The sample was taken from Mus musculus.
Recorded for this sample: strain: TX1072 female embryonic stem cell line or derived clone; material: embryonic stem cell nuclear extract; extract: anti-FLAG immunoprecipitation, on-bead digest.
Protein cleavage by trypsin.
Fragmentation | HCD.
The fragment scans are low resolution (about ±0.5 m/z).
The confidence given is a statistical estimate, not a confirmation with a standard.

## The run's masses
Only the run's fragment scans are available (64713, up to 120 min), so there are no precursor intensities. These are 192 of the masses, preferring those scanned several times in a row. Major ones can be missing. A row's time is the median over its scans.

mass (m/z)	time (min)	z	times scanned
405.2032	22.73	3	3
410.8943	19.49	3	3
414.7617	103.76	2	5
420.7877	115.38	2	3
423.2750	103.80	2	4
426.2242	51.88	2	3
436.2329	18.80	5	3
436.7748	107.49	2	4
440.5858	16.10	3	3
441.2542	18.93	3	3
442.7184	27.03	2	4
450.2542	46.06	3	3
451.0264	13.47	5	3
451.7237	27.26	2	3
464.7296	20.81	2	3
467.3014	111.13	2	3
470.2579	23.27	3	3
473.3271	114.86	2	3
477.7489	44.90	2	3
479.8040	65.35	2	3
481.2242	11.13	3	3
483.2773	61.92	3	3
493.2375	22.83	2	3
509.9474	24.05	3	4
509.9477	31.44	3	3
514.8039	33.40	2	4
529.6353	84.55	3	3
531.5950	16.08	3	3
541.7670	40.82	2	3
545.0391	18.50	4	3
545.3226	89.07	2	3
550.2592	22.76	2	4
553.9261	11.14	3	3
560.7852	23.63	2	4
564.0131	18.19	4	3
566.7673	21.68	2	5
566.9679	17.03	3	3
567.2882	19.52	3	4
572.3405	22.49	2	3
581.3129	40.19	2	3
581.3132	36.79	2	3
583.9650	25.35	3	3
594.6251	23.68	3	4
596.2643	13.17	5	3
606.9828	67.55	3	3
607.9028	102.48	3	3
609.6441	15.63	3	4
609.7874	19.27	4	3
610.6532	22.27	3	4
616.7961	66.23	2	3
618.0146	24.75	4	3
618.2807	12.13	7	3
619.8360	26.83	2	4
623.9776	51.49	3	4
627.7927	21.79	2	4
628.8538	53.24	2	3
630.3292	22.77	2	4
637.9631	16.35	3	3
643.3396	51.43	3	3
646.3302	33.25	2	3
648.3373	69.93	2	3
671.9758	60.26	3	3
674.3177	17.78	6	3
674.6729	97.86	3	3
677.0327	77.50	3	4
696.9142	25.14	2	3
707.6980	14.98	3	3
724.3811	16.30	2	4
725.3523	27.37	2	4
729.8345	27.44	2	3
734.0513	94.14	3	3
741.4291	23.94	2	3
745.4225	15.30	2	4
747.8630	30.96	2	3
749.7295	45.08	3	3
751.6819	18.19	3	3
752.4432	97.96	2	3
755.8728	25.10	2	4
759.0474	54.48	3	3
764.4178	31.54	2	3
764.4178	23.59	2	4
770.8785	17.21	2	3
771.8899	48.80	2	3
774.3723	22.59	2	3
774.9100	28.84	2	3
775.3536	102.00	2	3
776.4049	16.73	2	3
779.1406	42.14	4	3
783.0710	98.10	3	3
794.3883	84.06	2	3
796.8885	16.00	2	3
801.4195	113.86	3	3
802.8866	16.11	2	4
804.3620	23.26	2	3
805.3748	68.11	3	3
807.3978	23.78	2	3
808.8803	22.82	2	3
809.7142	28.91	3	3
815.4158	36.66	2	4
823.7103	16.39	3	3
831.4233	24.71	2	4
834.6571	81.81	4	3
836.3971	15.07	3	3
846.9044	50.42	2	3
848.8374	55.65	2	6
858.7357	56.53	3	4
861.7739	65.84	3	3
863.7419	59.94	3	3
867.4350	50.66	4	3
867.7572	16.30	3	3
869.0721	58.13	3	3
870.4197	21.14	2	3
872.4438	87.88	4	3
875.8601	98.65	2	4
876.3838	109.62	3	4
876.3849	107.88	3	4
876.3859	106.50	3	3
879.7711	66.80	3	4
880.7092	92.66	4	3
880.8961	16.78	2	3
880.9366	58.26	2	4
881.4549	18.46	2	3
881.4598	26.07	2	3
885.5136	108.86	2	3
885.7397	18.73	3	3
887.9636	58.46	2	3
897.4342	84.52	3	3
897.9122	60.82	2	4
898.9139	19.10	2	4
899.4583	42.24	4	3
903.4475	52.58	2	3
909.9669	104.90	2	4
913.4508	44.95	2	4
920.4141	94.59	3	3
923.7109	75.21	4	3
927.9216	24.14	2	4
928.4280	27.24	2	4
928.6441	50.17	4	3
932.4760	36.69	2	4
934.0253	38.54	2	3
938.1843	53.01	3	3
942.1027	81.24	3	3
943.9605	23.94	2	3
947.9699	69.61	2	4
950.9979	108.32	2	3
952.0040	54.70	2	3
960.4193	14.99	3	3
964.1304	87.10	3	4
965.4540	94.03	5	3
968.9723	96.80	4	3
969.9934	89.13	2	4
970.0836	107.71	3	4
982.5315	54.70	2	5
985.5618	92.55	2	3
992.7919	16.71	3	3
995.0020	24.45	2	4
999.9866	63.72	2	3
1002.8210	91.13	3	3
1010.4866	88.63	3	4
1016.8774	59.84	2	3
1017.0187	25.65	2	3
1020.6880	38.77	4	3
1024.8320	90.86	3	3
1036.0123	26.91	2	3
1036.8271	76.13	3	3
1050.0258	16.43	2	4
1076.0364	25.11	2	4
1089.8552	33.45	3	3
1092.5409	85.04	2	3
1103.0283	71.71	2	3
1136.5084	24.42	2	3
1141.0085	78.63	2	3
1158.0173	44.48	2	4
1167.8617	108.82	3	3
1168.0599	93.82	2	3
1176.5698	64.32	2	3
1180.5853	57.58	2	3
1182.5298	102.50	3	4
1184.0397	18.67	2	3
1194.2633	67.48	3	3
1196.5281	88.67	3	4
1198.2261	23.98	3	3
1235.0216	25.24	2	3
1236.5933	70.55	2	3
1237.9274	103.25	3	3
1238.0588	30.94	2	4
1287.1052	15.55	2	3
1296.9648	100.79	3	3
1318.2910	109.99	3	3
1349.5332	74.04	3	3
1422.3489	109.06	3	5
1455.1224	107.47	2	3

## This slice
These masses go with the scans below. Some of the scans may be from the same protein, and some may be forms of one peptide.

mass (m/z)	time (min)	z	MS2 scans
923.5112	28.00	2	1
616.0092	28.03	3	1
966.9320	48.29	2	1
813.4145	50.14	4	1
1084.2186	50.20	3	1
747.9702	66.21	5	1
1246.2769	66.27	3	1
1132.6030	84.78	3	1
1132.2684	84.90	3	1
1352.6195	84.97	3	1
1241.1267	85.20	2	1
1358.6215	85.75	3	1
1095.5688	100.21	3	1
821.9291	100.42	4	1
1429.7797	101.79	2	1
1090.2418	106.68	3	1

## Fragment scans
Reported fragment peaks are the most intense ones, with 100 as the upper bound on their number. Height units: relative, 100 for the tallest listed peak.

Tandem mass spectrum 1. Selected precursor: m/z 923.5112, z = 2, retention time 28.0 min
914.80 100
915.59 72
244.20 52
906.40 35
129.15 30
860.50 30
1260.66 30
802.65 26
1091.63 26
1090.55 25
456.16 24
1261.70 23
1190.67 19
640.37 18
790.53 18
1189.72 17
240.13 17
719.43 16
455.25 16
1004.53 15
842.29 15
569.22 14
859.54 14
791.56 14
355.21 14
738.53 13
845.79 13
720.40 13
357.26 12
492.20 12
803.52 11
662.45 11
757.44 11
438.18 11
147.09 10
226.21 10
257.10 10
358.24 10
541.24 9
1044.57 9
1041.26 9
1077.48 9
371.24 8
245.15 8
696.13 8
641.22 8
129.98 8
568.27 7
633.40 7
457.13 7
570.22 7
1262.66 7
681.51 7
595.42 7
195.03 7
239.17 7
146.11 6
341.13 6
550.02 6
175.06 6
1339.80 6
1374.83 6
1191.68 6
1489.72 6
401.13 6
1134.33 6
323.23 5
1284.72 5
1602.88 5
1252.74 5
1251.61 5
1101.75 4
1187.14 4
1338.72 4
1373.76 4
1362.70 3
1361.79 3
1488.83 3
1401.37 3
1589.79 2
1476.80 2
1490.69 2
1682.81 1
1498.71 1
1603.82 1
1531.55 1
Interpretation: KIEHSFEVKEYVLPK
Probability: 99%
From: Pregnancy zone protein (Pzp, Q61838)
Peak identities: 129.15 [y1-H2O]; 147.09 [y1]; 226.21 [y2-H2O]; 244.20 [y2]; 357.26 [y3]; 371.24 [b3]; 438.18 [y4-H2O]; 456.16 [y4]; 457.13 [y4 M+1]; 595.42 [b5]; 738.53 [y12 2+]; 859.54 [y14 2+ or y7-NH3]; 914.80 [precursor-H2O 2+]; 1251.61 [y10]; 1338.72 [y11]; 1362.70 [a11]; 1373.76 [b11-NH3]; 1489.72 [b12]; 1490.69 [b12 M+1]; 1602.88 [b13]; 1603.82 [b13 M+1]; 1682.81 [b14-NH3]

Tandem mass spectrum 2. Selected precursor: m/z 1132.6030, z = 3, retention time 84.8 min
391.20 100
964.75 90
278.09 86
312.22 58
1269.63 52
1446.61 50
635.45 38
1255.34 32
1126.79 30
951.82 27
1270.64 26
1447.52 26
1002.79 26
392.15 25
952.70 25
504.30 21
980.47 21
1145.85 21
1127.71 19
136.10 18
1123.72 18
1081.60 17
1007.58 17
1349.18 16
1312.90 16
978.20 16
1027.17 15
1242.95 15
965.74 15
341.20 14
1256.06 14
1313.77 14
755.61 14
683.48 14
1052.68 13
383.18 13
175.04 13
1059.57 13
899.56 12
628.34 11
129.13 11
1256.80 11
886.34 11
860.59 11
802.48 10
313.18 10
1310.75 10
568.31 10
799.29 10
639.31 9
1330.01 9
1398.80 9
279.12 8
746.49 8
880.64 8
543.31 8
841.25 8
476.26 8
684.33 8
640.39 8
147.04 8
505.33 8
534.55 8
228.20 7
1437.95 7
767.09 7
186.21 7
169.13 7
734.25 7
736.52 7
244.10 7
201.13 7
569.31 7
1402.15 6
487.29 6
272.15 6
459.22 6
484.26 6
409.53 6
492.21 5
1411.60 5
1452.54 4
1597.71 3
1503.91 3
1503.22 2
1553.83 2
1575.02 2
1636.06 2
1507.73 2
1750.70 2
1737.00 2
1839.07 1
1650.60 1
Interpretation: YNILPVADGKAPFALQVNTLPLNFDKAGDHR picked at isotope +1
Probability: 85%
From: Pregnancy zone protein (Pzp, Q61838)
Peak identities: 136.10 [Imm-Y]; 175.04 [y1]; 278.09 [b2]; 312.22 [y2]; 391.20 [b3]; 392.15 [b3 M+1]; 476.26 [a4]; 484.26 [y4]; 487.29 [b4-NH3]; 504.30 [b4]; 505.33 [b4 M+1]; 635.45 [y11 2+]; 683.48 [y6]; 684.33 [y6 M+1]; 886.34 [b8]; 899.56 [b17 2+]; 964.75 [y27 3+]; 1059.57 [y9]; 1255.34 [y23 2+]; 1269.63 [y11]; 1270.64 [y11 M+1]; 1312.90 [y24 2+]; 1446.61 [y27 2+]; 1553.83 [b15-NH3]; 1597.71 [y14]

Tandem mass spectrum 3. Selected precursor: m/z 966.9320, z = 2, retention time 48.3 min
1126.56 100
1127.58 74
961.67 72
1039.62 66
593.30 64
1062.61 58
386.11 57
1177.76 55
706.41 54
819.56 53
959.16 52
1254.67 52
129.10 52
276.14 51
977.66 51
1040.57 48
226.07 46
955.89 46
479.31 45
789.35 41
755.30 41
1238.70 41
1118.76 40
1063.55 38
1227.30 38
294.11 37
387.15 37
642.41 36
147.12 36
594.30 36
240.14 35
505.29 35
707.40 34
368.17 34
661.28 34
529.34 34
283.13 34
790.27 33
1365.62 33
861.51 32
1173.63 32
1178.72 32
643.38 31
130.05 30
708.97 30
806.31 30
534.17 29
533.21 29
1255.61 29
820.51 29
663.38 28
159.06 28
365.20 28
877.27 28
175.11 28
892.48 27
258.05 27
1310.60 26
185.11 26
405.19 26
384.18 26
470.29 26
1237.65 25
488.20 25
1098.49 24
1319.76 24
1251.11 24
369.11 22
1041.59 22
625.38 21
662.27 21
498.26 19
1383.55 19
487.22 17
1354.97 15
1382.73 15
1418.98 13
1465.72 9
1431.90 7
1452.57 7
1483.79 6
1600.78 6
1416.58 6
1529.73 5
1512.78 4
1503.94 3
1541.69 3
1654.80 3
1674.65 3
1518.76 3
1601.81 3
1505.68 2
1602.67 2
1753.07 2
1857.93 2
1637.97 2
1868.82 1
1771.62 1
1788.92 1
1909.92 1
Interpretation: ENGCFQQSGYLLNNAM(+15.99)K
Probability: 99%
From: Pregnancy zone protein (Pzp, Q61838)
Peak identities: 129.10 [y1-H2O]; 147.12 [y1]; 226.07 [b2-H2O]; 276.14 [y2-H2O]; 283.13 [b3-H2O]; 294.11 [y2]; 365.20 [y3]; 386.11 [b4-H2O]; 479.31 [y4]; 533.21 [b5-H2O]; 534.17 [b5-NH3]; 593.30 [y5]; 661.28 [b6-H2O]; 706.41 [y6]; 789.35 [b7-H2O]; 819.56 [y7]; 820.51 [y7 M+1]; 877.27 [b8-NH3]; 1039.62 [y9]; 1040.57 [y9 M+1]; 1126.56 [y10]; 1127.58 [y10 M+1]; 1237.65 [y11-NH3]; 1254.67 [y11]; 1255.61 [y11 M+1]; 1382.73 [y12]; 1512.78 [y13-NH3]; 1529.73 [y13]

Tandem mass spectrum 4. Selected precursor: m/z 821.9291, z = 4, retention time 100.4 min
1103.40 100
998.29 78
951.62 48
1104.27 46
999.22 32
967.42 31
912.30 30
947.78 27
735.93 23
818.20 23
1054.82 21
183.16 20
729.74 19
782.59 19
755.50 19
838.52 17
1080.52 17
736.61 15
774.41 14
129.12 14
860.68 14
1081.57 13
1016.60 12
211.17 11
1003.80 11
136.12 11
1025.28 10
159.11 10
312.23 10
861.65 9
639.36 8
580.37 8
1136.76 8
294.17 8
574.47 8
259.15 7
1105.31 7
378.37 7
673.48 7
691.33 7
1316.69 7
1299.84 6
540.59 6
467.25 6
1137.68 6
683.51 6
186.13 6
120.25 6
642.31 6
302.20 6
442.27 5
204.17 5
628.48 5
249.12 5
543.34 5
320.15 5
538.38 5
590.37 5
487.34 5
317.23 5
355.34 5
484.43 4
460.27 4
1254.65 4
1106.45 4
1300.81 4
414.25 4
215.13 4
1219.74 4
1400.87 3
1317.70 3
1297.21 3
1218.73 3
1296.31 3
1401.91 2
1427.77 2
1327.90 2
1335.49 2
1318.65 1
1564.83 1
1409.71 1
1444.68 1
Interpretation: TM(+15.99)AFLEEELPITACGVYTYGKPVPGLVTLR
Probability: 99%
From: Pregnancy zone protein (Pzp, Q61838)
Peak identities: 120.25 [Imm-F]; 136.12 [Imm-Y]; 249.12 [b2]; 302.20 [b3-H2O]; 320.15 [b3]; 378.37 [y7 2+]; 467.25 [b4]; 580.37 [b5]; 691.33 [b6-H2O]; 735.93 [y21 3+]; 755.50 [y7]; 782.59 [y14 2+]; 838.52 [b7]; 860.68 [y16 2+]; 912.30 [y17 2+]; 947.78 [y18 2+]; 951.62 [y9]; 967.42 [b8]; 998.29 [y19 2+]; 1054.82 [y20 2+]; 1080.52 [b9]; 1081.57 [b9 M+1]; 1103.40 [y21 2+ or b20 2+]; 1136.76 [y11]; 1137.68 [y11 M+1]; 1299.84 [y12]; 1300.81 [y12 M+1]; 1400.87 [y13]; 1401.91 [y13 M+1]; 1444.68 [b13-H2O]

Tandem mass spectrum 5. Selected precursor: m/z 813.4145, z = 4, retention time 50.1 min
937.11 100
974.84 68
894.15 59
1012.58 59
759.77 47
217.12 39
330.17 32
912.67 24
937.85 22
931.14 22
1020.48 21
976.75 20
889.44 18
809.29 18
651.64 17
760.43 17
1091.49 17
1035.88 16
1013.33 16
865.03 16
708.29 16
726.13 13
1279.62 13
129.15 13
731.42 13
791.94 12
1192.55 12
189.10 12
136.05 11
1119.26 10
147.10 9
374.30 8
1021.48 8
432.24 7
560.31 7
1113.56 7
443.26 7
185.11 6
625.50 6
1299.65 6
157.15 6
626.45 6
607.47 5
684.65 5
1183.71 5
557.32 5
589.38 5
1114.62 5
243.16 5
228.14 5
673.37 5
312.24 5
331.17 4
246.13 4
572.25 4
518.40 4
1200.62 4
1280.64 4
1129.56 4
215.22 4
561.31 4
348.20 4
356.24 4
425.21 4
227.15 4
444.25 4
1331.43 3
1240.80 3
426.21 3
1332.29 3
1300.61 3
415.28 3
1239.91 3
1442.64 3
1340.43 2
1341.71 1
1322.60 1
Interpretation: SELLESLNKDAVKEEDSLHWQRPGDVQK
Probability: 98%
From: Pregnancy zone protein (Pzp, Q61838)
Peak identities: 129.15 [y1-H2O]; 147.10 [y1]; 189.10 [a2]; 217.12 [b2]; 312.24 [b3-H2O]; 330.17 [b3]; 356.24 [y3-H2O]; 374.30 [y3]; 415.28 [a4]; 425.21 [b4-H2O]; 443.26 [b4]; 572.25 [b5]; 651.64 [y16 3+]; 708.29 [y18 3+]; 726.13 [y12 2+]; 809.29 [precursor-H2O 4+]; 865.03 [y22 3+]; 894.15 [y23 3+]; 912.67 [y15 2+]; 931.14 [y24-H2O 3+ or y24-NH3 3+]; 937.11 [y24 3+]; 974.84 [y25 3+]; 976.75 [y16 2+]; 1012.58 [y26 3+]; 1035.88 [b27 3+]; 1113.56 [y9]; 1114.62 [y9 M+1]; 1119.26 [y19 2+]; 1129.56 [b10]; 1200.62 [b11]; 1299.65 [b12]; 1300.61 [b12 M+1]; 1340.43 [y23 2+]

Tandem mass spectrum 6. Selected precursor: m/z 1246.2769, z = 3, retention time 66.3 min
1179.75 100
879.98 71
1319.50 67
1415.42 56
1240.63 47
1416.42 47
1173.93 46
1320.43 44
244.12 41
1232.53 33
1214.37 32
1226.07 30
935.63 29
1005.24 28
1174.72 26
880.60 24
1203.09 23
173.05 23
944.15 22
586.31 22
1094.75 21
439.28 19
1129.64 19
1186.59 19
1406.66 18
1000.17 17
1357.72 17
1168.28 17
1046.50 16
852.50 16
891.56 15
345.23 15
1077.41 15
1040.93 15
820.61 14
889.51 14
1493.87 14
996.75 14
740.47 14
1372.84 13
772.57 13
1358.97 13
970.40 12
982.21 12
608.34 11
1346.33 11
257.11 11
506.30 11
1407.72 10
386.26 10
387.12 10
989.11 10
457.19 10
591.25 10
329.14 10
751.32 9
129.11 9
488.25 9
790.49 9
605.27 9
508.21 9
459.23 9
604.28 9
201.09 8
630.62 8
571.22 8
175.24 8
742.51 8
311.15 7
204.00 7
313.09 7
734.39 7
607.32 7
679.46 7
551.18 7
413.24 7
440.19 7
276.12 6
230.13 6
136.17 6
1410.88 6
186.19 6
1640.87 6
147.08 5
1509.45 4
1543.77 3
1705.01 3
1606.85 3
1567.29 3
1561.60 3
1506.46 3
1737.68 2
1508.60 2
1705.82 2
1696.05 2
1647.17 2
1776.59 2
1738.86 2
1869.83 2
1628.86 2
Interpretation: TVQGAFFGVPVYKDHENCISGEDITHNGIVYTPK picked at isotope +1
Probability: 90%
Close rivals: TVQGAFFGVPVYKDHEN(+0.98)CISGEDITHNGIVYTPK 10%
A deamidated peptide is hard to tell from a heavier isotope of the unmodified one.
From: Pregnancy zone protein (Pzp, Q61838)
Peak identities (first sequence): 129.11 [y1-H2O]; 136.17 [Imm-Y]; 147.08 [y1]; 173.05 [a2 or y3 2+]; 201.09 [b2]; 244.12 [y2]; 311.15 [b3-H2O]; 329.14 [b3]; 345.23 [y3]; 386.26 [b4]; 439.28 [b5-H2O]; 457.19 [b5]; 508.21 [y4]; 586.31 [b6-H2O]; 604.28 [b6]; 607.32 [y5]; 679.46 [y12 2+]; 734.39 [b7-NH3]; 751.32 [b7]; 772.57 [y14 2+]; 790.49 [b8-H2O]; 889.51 [b9-H2O]; 891.56 [y8]; 944.15 [y25 3+]; 1129.64 [y10]; 1357.72 [y12]; 1415.42 [y25 2+]; 1508.60 [b28 2+]; 1543.77 [y14]; 1628.86 [b15-H2O]

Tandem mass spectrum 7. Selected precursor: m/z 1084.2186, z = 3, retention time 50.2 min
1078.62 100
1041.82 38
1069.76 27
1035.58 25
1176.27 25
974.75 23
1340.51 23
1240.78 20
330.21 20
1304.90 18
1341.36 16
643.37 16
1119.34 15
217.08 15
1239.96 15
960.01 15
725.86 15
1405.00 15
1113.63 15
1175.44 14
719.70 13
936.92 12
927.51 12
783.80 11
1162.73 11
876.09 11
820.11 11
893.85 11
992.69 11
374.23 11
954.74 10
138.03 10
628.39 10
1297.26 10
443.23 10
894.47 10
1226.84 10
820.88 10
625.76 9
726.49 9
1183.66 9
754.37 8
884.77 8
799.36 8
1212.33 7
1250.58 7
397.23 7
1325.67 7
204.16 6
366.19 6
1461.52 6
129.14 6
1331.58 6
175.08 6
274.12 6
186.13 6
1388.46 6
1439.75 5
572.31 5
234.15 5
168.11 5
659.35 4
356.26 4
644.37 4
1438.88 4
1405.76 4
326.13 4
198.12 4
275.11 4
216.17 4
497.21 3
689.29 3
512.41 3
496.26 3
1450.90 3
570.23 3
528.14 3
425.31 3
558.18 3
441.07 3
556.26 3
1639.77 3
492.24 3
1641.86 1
The same neutral mass as scan 5, in a different charge state and at about the same time. Recurring here: that scan's y3, y9, y12 2+, y19 2+, y23 2+, y23 3+, y24 3+ and y25 3+.
Interpretation: SELLESLNKDAVKEEDSLHWQRPGDVQK
Probability: 99%
From: Pregnancy zone protein (Pzp, Q61838)
Peak identities: 129.14 [y1-H2O]; 138.03 [y2 2+]; 217.08 [b2]; 330.21 [b3]; 356.26 [y3-H2O]; 374.23 [y3]; 425.31 [b4-H2O]; 443.23 [b4]; 572.31 [b5]; 625.76 [y10 2+]; 643.37 [y6]; 644.37 [y6 M+1]; 659.35 [b6]; 725.86 [y12 2+]; 754.37 [b7-H2O]; 799.36 [y7]; 893.85 [y23 3+]; 927.51 [y8]; 936.92 [y24 3+]; 960.01 [b25 3+]; 974.75 [y25 3+]; 1035.58 [b27 3+]; 1069.76 [b19 2+]; 1078.62 [precursor-H2O 3+]; 1113.63 [y9]; 1119.34 [y19 2+]; 1162.73 [b20 2+]; 1226.84 [b21 2+]; 1239.96 [y21 2+]; 1250.58 [y10]; 1304.90 [b22 2+]; 1340.51 [y23 2+]; 1405.00 [y24 2+]; 1450.90 [y12]; 1461.52 [y25 2+]

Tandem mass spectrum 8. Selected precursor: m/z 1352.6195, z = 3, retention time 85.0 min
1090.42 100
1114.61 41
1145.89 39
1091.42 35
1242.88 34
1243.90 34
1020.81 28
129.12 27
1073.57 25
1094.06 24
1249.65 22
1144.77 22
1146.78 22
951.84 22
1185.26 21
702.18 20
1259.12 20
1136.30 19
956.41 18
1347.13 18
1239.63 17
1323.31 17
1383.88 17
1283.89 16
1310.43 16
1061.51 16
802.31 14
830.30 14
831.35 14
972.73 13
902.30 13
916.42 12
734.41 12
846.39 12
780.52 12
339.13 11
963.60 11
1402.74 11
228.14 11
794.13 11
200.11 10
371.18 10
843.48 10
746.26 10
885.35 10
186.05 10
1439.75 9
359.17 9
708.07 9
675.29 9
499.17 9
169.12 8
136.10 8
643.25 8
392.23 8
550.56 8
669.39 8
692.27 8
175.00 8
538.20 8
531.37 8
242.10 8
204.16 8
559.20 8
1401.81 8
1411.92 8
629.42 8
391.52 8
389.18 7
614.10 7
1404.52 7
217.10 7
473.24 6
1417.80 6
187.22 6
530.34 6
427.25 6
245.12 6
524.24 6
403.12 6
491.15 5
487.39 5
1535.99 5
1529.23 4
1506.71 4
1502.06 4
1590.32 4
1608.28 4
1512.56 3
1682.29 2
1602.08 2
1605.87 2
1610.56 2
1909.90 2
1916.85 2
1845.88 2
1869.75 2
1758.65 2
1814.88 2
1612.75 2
Interpretation: NLKPAPIKVYDYYETDEFTVEEYSAPFSD(-18.01)GSEQGNA
Probability: 10%
Close rivals: NLKPAPIKVYDYYETDEFTVEEYSAPFSDGSE(-18.01)QGNA 10%; NLKPAPIKVYDYYETDEFTVEEYSAPFS(-18.01)DGSEQGNA 10%; NLKPAPIKVYDYYETDEFTVEEYSAPFSDGS(-18.01)EQGNA 5%
The fragments leave the site open.
From: Pregnancy zone protein (Pzp, Q61838), if the peptide is right
Peak identities (first sequence): 136.10 [Imm-Y]; 186.05 [y2-H2O]; 200.11 [a2]; 204.16 [y2]; 228.14 [b2]; 339.13 [b3-NH3]; 371.18 [y4-H2O]; 389.18 [y4]; 524.24 [b5]; 702.18 [b12 2+]; 734.41 [b7]; 846.39 [y9]; 956.41 [b16 2+]; 1020.81 [b17 2+]; 1090.42 [y11]; 1091.42 [y11 M+1]; 1094.06 [b18 2+]; 1144.77 [b19 2+]; 1185.26 [b20-H2O 2+]; 1239.63 [b11]; 1249.65 [b21-H2O 2+]; 1259.12 [b21 2+]; 1323.31 [b22 2+]; 1402.74 [b12]; 1404.52 [b23 2+]; 1605.87 [b27 2+]; 1869.75 [y18]

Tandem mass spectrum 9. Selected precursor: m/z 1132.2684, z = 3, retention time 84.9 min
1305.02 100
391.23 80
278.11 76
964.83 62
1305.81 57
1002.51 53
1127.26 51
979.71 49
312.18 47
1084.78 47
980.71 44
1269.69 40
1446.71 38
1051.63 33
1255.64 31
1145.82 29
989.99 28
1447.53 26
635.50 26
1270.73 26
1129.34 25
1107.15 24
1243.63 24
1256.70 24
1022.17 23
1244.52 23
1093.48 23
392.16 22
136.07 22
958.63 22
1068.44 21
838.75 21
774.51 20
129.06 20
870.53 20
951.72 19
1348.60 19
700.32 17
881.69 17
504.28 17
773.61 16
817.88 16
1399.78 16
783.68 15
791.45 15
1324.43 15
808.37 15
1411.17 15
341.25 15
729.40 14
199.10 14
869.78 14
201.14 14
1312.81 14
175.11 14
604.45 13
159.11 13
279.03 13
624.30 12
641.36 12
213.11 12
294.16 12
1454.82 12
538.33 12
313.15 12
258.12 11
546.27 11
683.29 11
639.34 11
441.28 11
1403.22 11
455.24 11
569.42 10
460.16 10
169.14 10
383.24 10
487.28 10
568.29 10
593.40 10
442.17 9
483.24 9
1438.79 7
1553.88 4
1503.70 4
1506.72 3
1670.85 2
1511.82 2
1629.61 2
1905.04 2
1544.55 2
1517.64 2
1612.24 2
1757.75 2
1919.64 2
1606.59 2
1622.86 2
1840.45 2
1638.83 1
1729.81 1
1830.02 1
Interpretation: YNILPVADGKAPFALQVNTLPLNFDKAGDHR
Probability: 90%
From: Pregnancy zone protein (Pzp, Q61838)
Peak identities: 136.07 [Imm-Y]; 175.11 [y1]; 278.11 [b2]; 294.16 [y2-H2O]; 312.18 [y2]; 391.23 [b3]; 392.16 [b3 M+1]; 487.28 [b4-NH3]; 504.28 [b4]; 538.33 [y5-NH3]; 635.50 [y11 2+]; 683.29 [y6]; 700.32 [b6]; 729.40 [b14 2+]; 964.83 [y27 3+]; 1002.51 [y28 3+]; 1127.26 [y20 2+]; 1255.64 [y23 2+]; 1269.69 [y11]; 1270.73 [y11 M+1]; 1312.81 [y24 2+]; 1446.71 [y27 2+]; 1553.88 [b15-NH3]; 1670.85 [a16]

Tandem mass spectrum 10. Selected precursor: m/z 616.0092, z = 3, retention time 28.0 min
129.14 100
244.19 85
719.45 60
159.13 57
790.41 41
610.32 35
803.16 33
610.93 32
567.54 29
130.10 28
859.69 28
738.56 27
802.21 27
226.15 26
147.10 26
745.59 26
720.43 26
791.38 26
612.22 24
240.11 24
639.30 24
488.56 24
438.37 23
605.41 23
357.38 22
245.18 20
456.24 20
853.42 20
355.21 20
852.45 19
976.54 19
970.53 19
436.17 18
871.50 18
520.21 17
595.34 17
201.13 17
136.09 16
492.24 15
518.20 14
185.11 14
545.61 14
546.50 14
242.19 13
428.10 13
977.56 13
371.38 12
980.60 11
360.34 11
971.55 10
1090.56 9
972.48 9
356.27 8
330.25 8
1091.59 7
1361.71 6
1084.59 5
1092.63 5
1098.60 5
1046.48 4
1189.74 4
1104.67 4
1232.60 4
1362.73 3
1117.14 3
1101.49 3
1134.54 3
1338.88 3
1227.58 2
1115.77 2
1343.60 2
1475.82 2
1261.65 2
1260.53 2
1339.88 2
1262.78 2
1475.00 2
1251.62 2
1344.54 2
Same neutral mass as scan 1, at another charge and at about the same time. Recurring here: that scan's b5, y1, y2, y3, y4, y10, y11 and y12 2+.
Interpretation: KIEHSFEVKEYVLPK
Probability: 99%
From: Pregnancy zone protein (Pzp, Q61838)
Peak identities: 129.14 [y1-H2O]; 136.09 [Imm-Y]; 147.10 [y1]; 226.15 [y2-H2O]; 242.19 [b2]; 244.19 [y2]; 357.38 [y3]; 371.38 [b3]; 436.17 [b7 2+]; 438.37 [y4-H2O]; 456.24 [y4]; 488.56 [y8 2+]; 595.34 [b5]; 605.41 [b10-H2O 2+]; 610.32 [precursor-H2O 3+]; 738.56 [y12 2+]; 745.59 [b12 2+]; 802.21 [b13 2+]; 803.16 [y13 2+]; 853.42 [b7-H2O]; 859.69 [y14 2+]; 871.50 [b7]; 970.53 [b8]; 971.55 [b8 M+1]; 1098.60 [b9]; 1104.67 [y9]; 1227.58 [b10]; 1251.62 [y10]; 1338.88 [y11]; 1339.88 [y11 M+1]; 1475.82 [y12]

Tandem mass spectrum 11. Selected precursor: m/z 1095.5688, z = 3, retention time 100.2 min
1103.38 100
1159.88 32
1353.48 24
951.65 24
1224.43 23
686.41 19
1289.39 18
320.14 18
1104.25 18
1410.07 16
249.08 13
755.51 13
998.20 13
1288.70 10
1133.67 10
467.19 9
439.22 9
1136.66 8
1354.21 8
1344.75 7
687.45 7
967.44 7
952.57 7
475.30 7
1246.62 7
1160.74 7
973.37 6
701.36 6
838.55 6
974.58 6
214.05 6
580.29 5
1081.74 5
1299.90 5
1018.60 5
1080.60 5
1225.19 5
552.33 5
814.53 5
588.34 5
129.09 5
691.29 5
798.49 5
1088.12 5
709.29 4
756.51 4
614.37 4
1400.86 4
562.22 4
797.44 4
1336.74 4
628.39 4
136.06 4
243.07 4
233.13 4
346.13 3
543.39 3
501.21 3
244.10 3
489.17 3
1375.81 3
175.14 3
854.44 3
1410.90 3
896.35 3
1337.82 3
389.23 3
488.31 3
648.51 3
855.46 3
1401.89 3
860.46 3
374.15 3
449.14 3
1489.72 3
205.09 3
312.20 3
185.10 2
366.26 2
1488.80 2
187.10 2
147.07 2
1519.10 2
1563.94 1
The same neutral mass as scan 4, at another charge and at about the same time. Shared peaks include that scan's b9, y7, y9, y11, y12, y13, y16 2+ and y19 2+.
Interpretation: TM(+15.99)AFLEEELPITACGVYTYGKPVPGLVTLR
Probability: 99%
From: Pregnancy zone protein (Pzp, Q61838)
Peak identities: 136.06 [Imm-Y]; 175.14 [y1]; 249.08 [b2]; 320.14 [b3]; 389.23 [y3]; 439.22 [a4]; 467.19 [b4]; 488.31 [y4]; 552.33 [a5]; 580.29 [b5]; 691.29 [b6-H2O]; 709.29 [b6]; 755.51 [y7]; 756.51 [y7 M+1]; 860.46 [y16 2+]; 951.65 [y9]; 952.57 [y9 M+1]; 967.44 [b8]; 998.20 [y19 2+]; 1080.60 [b9]; 1103.38 [y21 2+ or b20 2+]; 1136.66 [y11]; 1159.88 [y22 2+]; 1224.43 [y23 2+]; 1288.70 [y24 2+]; 1299.90 [y12]; 1353.48 [y25 2+]; 1400.86 [y13]; 1401.89 [y13 M+1]; 1410.07 [y26 2+]; 1563.94 [y14]

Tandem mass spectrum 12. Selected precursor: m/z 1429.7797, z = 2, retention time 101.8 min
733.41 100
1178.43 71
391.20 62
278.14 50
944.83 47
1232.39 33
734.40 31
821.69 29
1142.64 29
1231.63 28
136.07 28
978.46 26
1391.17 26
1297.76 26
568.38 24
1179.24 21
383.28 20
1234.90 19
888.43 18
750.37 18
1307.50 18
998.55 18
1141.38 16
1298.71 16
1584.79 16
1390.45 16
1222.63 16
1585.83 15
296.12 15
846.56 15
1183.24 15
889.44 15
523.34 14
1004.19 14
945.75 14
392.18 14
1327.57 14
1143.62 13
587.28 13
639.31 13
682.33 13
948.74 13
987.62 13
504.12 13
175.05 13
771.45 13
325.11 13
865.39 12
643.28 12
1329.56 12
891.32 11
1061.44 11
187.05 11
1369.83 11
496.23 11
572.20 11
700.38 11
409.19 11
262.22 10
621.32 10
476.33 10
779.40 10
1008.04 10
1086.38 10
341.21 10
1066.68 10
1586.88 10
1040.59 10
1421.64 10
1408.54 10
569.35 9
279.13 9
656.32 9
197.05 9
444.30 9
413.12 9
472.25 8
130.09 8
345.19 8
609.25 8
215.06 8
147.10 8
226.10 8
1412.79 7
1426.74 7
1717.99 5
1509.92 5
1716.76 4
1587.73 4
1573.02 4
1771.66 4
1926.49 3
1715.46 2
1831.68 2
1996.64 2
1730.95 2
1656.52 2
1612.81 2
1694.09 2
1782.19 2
Relative to scan 9, the neutral mass is about 536.24 Da lighter. The peaks in common include scan 9's b2, b3, b4 and b6. Shifted by that mass, divided by the ion's charge: that scan's y6 to 147.10 (y1 here), y11 to 733.41 (y6 here), y27 2+ to 1178.43 (y22 2+ here).
Interpretation: YNILPVADGKAPFALQVNTLPLNFDK
Probability: 98%
From: Pregnancy zone protein (Pzp, Q61838)
Peak identities: 130.09 [y1-NH3]; 147.10 [y1]; 262.22 [y2]; 278.14 [b2]; 391.20 [b3]; 392.18 [b3 M+1]; 409.19 [y3]; 476.33 [a4]; 504.12 [b4]; 523.34 [y4]; 682.33 [b6-H2O]; 700.38 [b6]; 733.41 [y6]; 734.40 [y6 M+1]; 771.45 [b7]; 846.56 [y7]; 1061.44 [y9]; 1142.64 [b11]; 1143.62 [b11 M+1]; 1178.43 [y22 2+]; 1222.63 [b12-NH3]; 1234.90 [y23 2+]; 1369.83 [b13-NH3]; 1716.76 [y15]

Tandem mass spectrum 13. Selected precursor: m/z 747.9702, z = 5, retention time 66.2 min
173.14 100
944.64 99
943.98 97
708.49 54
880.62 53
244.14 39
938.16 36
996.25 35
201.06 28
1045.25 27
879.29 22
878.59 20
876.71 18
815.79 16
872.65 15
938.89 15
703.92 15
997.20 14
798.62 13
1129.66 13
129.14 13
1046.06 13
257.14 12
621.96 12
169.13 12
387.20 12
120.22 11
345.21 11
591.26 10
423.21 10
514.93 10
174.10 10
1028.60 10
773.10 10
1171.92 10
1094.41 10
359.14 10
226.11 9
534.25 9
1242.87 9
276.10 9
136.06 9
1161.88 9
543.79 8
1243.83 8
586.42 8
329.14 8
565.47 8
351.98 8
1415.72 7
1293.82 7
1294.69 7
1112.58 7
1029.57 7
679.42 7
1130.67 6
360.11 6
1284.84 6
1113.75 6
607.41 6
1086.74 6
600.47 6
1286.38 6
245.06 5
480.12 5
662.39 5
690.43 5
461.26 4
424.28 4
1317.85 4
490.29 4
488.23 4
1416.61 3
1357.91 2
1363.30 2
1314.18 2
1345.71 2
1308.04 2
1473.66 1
Interpretation: TVQGAFFGVPVYKDHENCISGEDITHNGIVYTPK
Probability: 99%
From: Pregnancy zone protein (Pzp, Q61838)
Peak identities: 120.22 [Imm-F]; 129.14 [y1-H2O]; 136.06 [Imm-Y]; 173.14 [a2]; 201.06 [b2]; 226.11 [y2-H2O]; 244.14 [y2]; 329.14 [b3]; 345.21 [y3]; 490.29 [y4-H2O]; 514.93 [y9 2+]; 565.47 [y10 2+]; 586.42 [b6-H2O]; 607.41 [y5]; 621.96 [y11 2+]; 679.42 [y12 2+]; 815.79 [y15 2+]; 872.65 [y16 2+ or y23-H2O 3+]; 878.59 [y23 3+]; 943.98 [y25 3+]; 1028.60 [y9]; 1029.57 [y9 M+1]; 1112.58 [y10-NH3]; 1113.75 [y10-NH3 M+1]; 1129.66 [y10]; 1130.67 [y10 M+1]; 1171.92 [y21 2+]; 1242.87 [y11]; 1243.83 [y11 M+1]

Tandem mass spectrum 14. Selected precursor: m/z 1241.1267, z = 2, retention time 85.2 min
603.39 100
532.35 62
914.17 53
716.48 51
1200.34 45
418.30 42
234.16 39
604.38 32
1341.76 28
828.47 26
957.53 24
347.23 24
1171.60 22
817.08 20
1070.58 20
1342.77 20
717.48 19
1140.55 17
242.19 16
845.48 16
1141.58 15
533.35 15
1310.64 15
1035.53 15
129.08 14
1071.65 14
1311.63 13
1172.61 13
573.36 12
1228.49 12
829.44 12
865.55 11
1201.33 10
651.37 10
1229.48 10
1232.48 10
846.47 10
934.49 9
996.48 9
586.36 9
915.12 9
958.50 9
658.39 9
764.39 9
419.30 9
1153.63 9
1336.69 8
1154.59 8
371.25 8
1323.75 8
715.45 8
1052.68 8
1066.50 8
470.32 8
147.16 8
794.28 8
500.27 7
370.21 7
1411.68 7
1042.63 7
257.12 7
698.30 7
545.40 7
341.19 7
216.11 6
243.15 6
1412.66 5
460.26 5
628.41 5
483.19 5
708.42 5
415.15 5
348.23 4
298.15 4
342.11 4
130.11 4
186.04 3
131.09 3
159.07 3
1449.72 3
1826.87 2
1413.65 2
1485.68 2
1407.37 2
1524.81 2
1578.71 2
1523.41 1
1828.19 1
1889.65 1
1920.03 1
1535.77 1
Interpretation: IKEEGTGIELTGIGSC(+47.98)EIANALSK
Probability: 90%
From: Pregnancy zone protein (Pzp, Q61838)
Peak identities: 129.08 [y1-H2O]; 147.16 [y1]; 216.11 [y2-H2O]; 234.16 [y2]; 242.19 [b2]; 347.23 [y3]; 371.25 [b3]; 418.30 [y4]; 419.30 [y4 M+1]; 483.19 [b4-NH3]; 500.27 [b4]; 532.35 [y5]; 533.35 [y5 M+1]; 586.36 [y6-NH3]; 603.39 [y6]; 604.38 [y6 M+1]; 658.39 [b6]; 698.30 [b7-NH3]; 715.45 [b7]; 716.48 [y7]; 717.48 [y7 M+1]; 828.47 [b8]; 829.44 [b8 M+1]; 845.48 [y8]; 846.47 [y8 M+1]; 957.53 [b9]; 958.50 [b9 M+1]; 996.48 [y9]; 1042.63 [a10]; 1052.68 [b10-H2O]; 1066.50 [y10-NH3]; 1070.58 [b10]; 1071.65 [b10 M+1]; 1140.55 [y11]; 1141.58 [y11 M+1]; 1153.63 [b11-H2O]; 1171.60 [b11]; 1172.61 [b11 M+1]; 1310.64 [y13]; 1311.63 [y13 M+1]; 1323.75 [b13-H2O]; 1341.76 [b13]; 1342.77 [b13 M+1]; 1411.68 [y14]; 1412.66 [y14 M+1]; 1524.81 [y15]

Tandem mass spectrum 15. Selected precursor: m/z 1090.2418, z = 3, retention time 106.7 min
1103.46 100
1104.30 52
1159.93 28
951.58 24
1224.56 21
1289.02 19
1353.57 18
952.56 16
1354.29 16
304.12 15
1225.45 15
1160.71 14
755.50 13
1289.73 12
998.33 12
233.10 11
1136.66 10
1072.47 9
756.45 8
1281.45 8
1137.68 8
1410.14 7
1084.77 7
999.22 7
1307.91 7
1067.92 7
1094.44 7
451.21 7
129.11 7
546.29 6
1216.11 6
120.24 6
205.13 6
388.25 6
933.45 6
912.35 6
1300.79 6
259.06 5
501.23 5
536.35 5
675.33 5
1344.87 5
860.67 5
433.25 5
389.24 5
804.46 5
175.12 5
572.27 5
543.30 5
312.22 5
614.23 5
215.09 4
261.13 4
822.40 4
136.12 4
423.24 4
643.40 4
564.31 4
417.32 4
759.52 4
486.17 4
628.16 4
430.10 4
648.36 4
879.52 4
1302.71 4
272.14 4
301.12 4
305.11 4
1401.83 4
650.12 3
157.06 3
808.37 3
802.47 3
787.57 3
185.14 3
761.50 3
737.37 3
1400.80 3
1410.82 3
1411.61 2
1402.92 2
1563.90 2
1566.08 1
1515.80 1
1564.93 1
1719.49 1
Against scan 11, the neutral mass is about 15.98 Da lighter. The peaks in common include scan 11's y11, y13, y14, y16 2+, y19 2+, y23 2+, y24 2+ and y25 2+. Moved by the same mass: that scan's b2 to 233.10, b3 to 304.12, b4 to 451.21, b5 to 564.31.
Interpretation: TMAFLEEELPITACGVYTYGKPVPGLVTLR
Probability: 99%
From: Pregnancy zone protein (Pzp, Q61838)
Peak identities: 136.12 [Imm-Y]; 157.06 [y1-H2O]; 175.12 [y1]; 205.13 [a2]; 215.09 [b2-H2O]; 233.10 [b2]; 304.12 [b3]; 423.24 [a4]; 433.25 [b4-H2O]; 451.21 [b4]; 546.29 [b5-H2O]; 564.31 [b5]; 675.33 [b6-H2O]; 737.37 [y7-H2O]; 755.50 [y7]; 756.45 [y7 M+1]; 822.40 [b7]; 860.67 [y16 2+]; 951.58 [y9]; 952.56 [y9 M+1]; 998.33 [y19 2+]; 1103.46 [y21 2+]; 1136.66 [y11]; 1137.68 [y11 M+1]; 1159.93 [y22 2+ or b21 2+]; 1224.56 [y23 2+]; 1289.02 [y24 2+]; 1353.57 [y25 2+]; 1400.80 [y13]; 1563.90 [y14]; 1564.93 [y14 M+1]

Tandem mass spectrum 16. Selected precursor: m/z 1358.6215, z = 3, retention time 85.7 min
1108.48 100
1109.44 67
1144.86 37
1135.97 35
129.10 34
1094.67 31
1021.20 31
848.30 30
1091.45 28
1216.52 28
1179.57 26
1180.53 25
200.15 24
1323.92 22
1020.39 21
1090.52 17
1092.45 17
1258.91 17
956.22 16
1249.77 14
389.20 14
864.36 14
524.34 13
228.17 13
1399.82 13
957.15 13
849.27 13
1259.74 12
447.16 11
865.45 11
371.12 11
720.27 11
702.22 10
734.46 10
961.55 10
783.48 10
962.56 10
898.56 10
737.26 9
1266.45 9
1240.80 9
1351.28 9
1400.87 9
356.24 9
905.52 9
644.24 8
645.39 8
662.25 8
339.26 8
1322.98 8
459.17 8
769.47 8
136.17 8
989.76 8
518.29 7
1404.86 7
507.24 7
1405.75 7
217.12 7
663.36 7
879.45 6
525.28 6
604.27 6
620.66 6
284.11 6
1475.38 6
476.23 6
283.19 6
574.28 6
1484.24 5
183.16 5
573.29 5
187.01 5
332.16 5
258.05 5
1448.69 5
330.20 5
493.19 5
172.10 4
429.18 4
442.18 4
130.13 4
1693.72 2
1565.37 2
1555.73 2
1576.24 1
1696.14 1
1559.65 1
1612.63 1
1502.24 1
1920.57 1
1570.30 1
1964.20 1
Interpretation: NLKPAPIKVYDYYETDEFTVEEYSAPFSDGSEQGNA
Probability: 99%
From: Pregnancy zone protein (Pzp, Q61838)
Peak identities: 136.17 [Imm-Y]; 187.01 [y2-NH3]; 200.15 [a2]; 228.17 [b2]; 339.26 [b3-NH3]; 356.24 [b3]; 371.12 [y4-H2O]; 389.20 [y4]; 507.24 [b5-NH3]; 518.29 [y5]; 524.34 [b5]; 525.28 [b5 M+1]; 604.27 [b6-NH3]; 620.66 [b11 2+]; 644.24 [y7-H2O]; 662.25 [y7]; 702.22 [b12 2+]; 734.46 [b7]; 783.48 [b13 2+]; 848.30 [b14 2+]; 864.36 [y9]; 898.56 [b15 2+]; 956.22 [b16 2+]; 961.55 [b9]; 1020.39 [b17 2+]; 1090.52 [y11-H2O]; 1091.45 [y11-NH3]; 1092.45 [y11-NH3 M+1]; 1108.48 [y11]; 1109.44 [y11 M+1]; 1135.97 [b19-H2O 2+ or b19-NH3 2+]; 1144.86 [b19 2+]; 1179.57 [y12]; 1249.77 [b21-H2O 2+]; 1258.91 [b21 2+]; 1266.45 [y13]; 1322.98 [b22 2+ or b35-H2O 3+]; 1404.86 [b23 2+]

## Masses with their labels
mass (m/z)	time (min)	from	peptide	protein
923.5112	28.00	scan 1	KIEHSFEVKEYVLPK	Pzp
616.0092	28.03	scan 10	KIEHSFEVKEYVLPK	Pzp
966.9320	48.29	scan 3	ENGCFQQSGYLLNNAM(+15.99)K	Pzp
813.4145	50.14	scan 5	SELLESLNKDAVKEEDSLHWQRPGDVQK	Pzp
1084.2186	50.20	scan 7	SELLESLNKDAVKEEDSLHWQRPGDVQK	Pzp
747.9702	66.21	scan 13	TVQGAFFGVPVYKDHENCISGEDITHNGIVYTPK	Pzp
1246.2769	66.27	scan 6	TVQGAFFGVPVYKDHENCISGEDITHNGIVYTPK picked at isotope +1	Pzp
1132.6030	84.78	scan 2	YNILPVADGKAPFALQVNTLPLNFDKAGDHR picked at isotope +1	Pzp
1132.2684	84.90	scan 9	YNILPVADGKAPFALQVNTLPLNFDKAGDHR	Pzp
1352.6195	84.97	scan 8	NLKPAPIKVYDYYETDEFTVEEYSAPFSD(-18.01)GSEQGNA (only a guess)	Pzp, if the peptide is right
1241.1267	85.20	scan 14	IKEEGTGIELTGIGSC(+47.98)EIANALSK	Pzp
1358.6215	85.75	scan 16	NLKPAPIKVYDYYETDEFTVEEYSAPFSDGSEQGNA	Pzp
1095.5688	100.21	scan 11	TM(+15.99)AFLEEELPITACGVYTYGKPVPGLVTLR	Pzp
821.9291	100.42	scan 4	TM(+15.99)AFLEEELPITACGVYTYGKPVPGLVTLR	Pzp
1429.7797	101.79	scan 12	YNILPVADGKAPFALQVNTLPLNFDK	Pzp
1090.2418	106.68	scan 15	TMAFLEEELPITACGVYTYGKPVPGLVTLR	Pzp

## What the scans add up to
- Scans 1, 2, 3, 4, 5, 6, 7, 9, 10, 11, 12, 13, 14, 15 and 16: 9 peptides of Pregnancy zone protein (Pzp, Q61838). These scans cover residues 212-226, 236-265, 325-348, 625-658, 1089-1105, 1176-1203, 1348-1378 and 1460-1495 of its 1495 residues. Scan 8 may belong here too.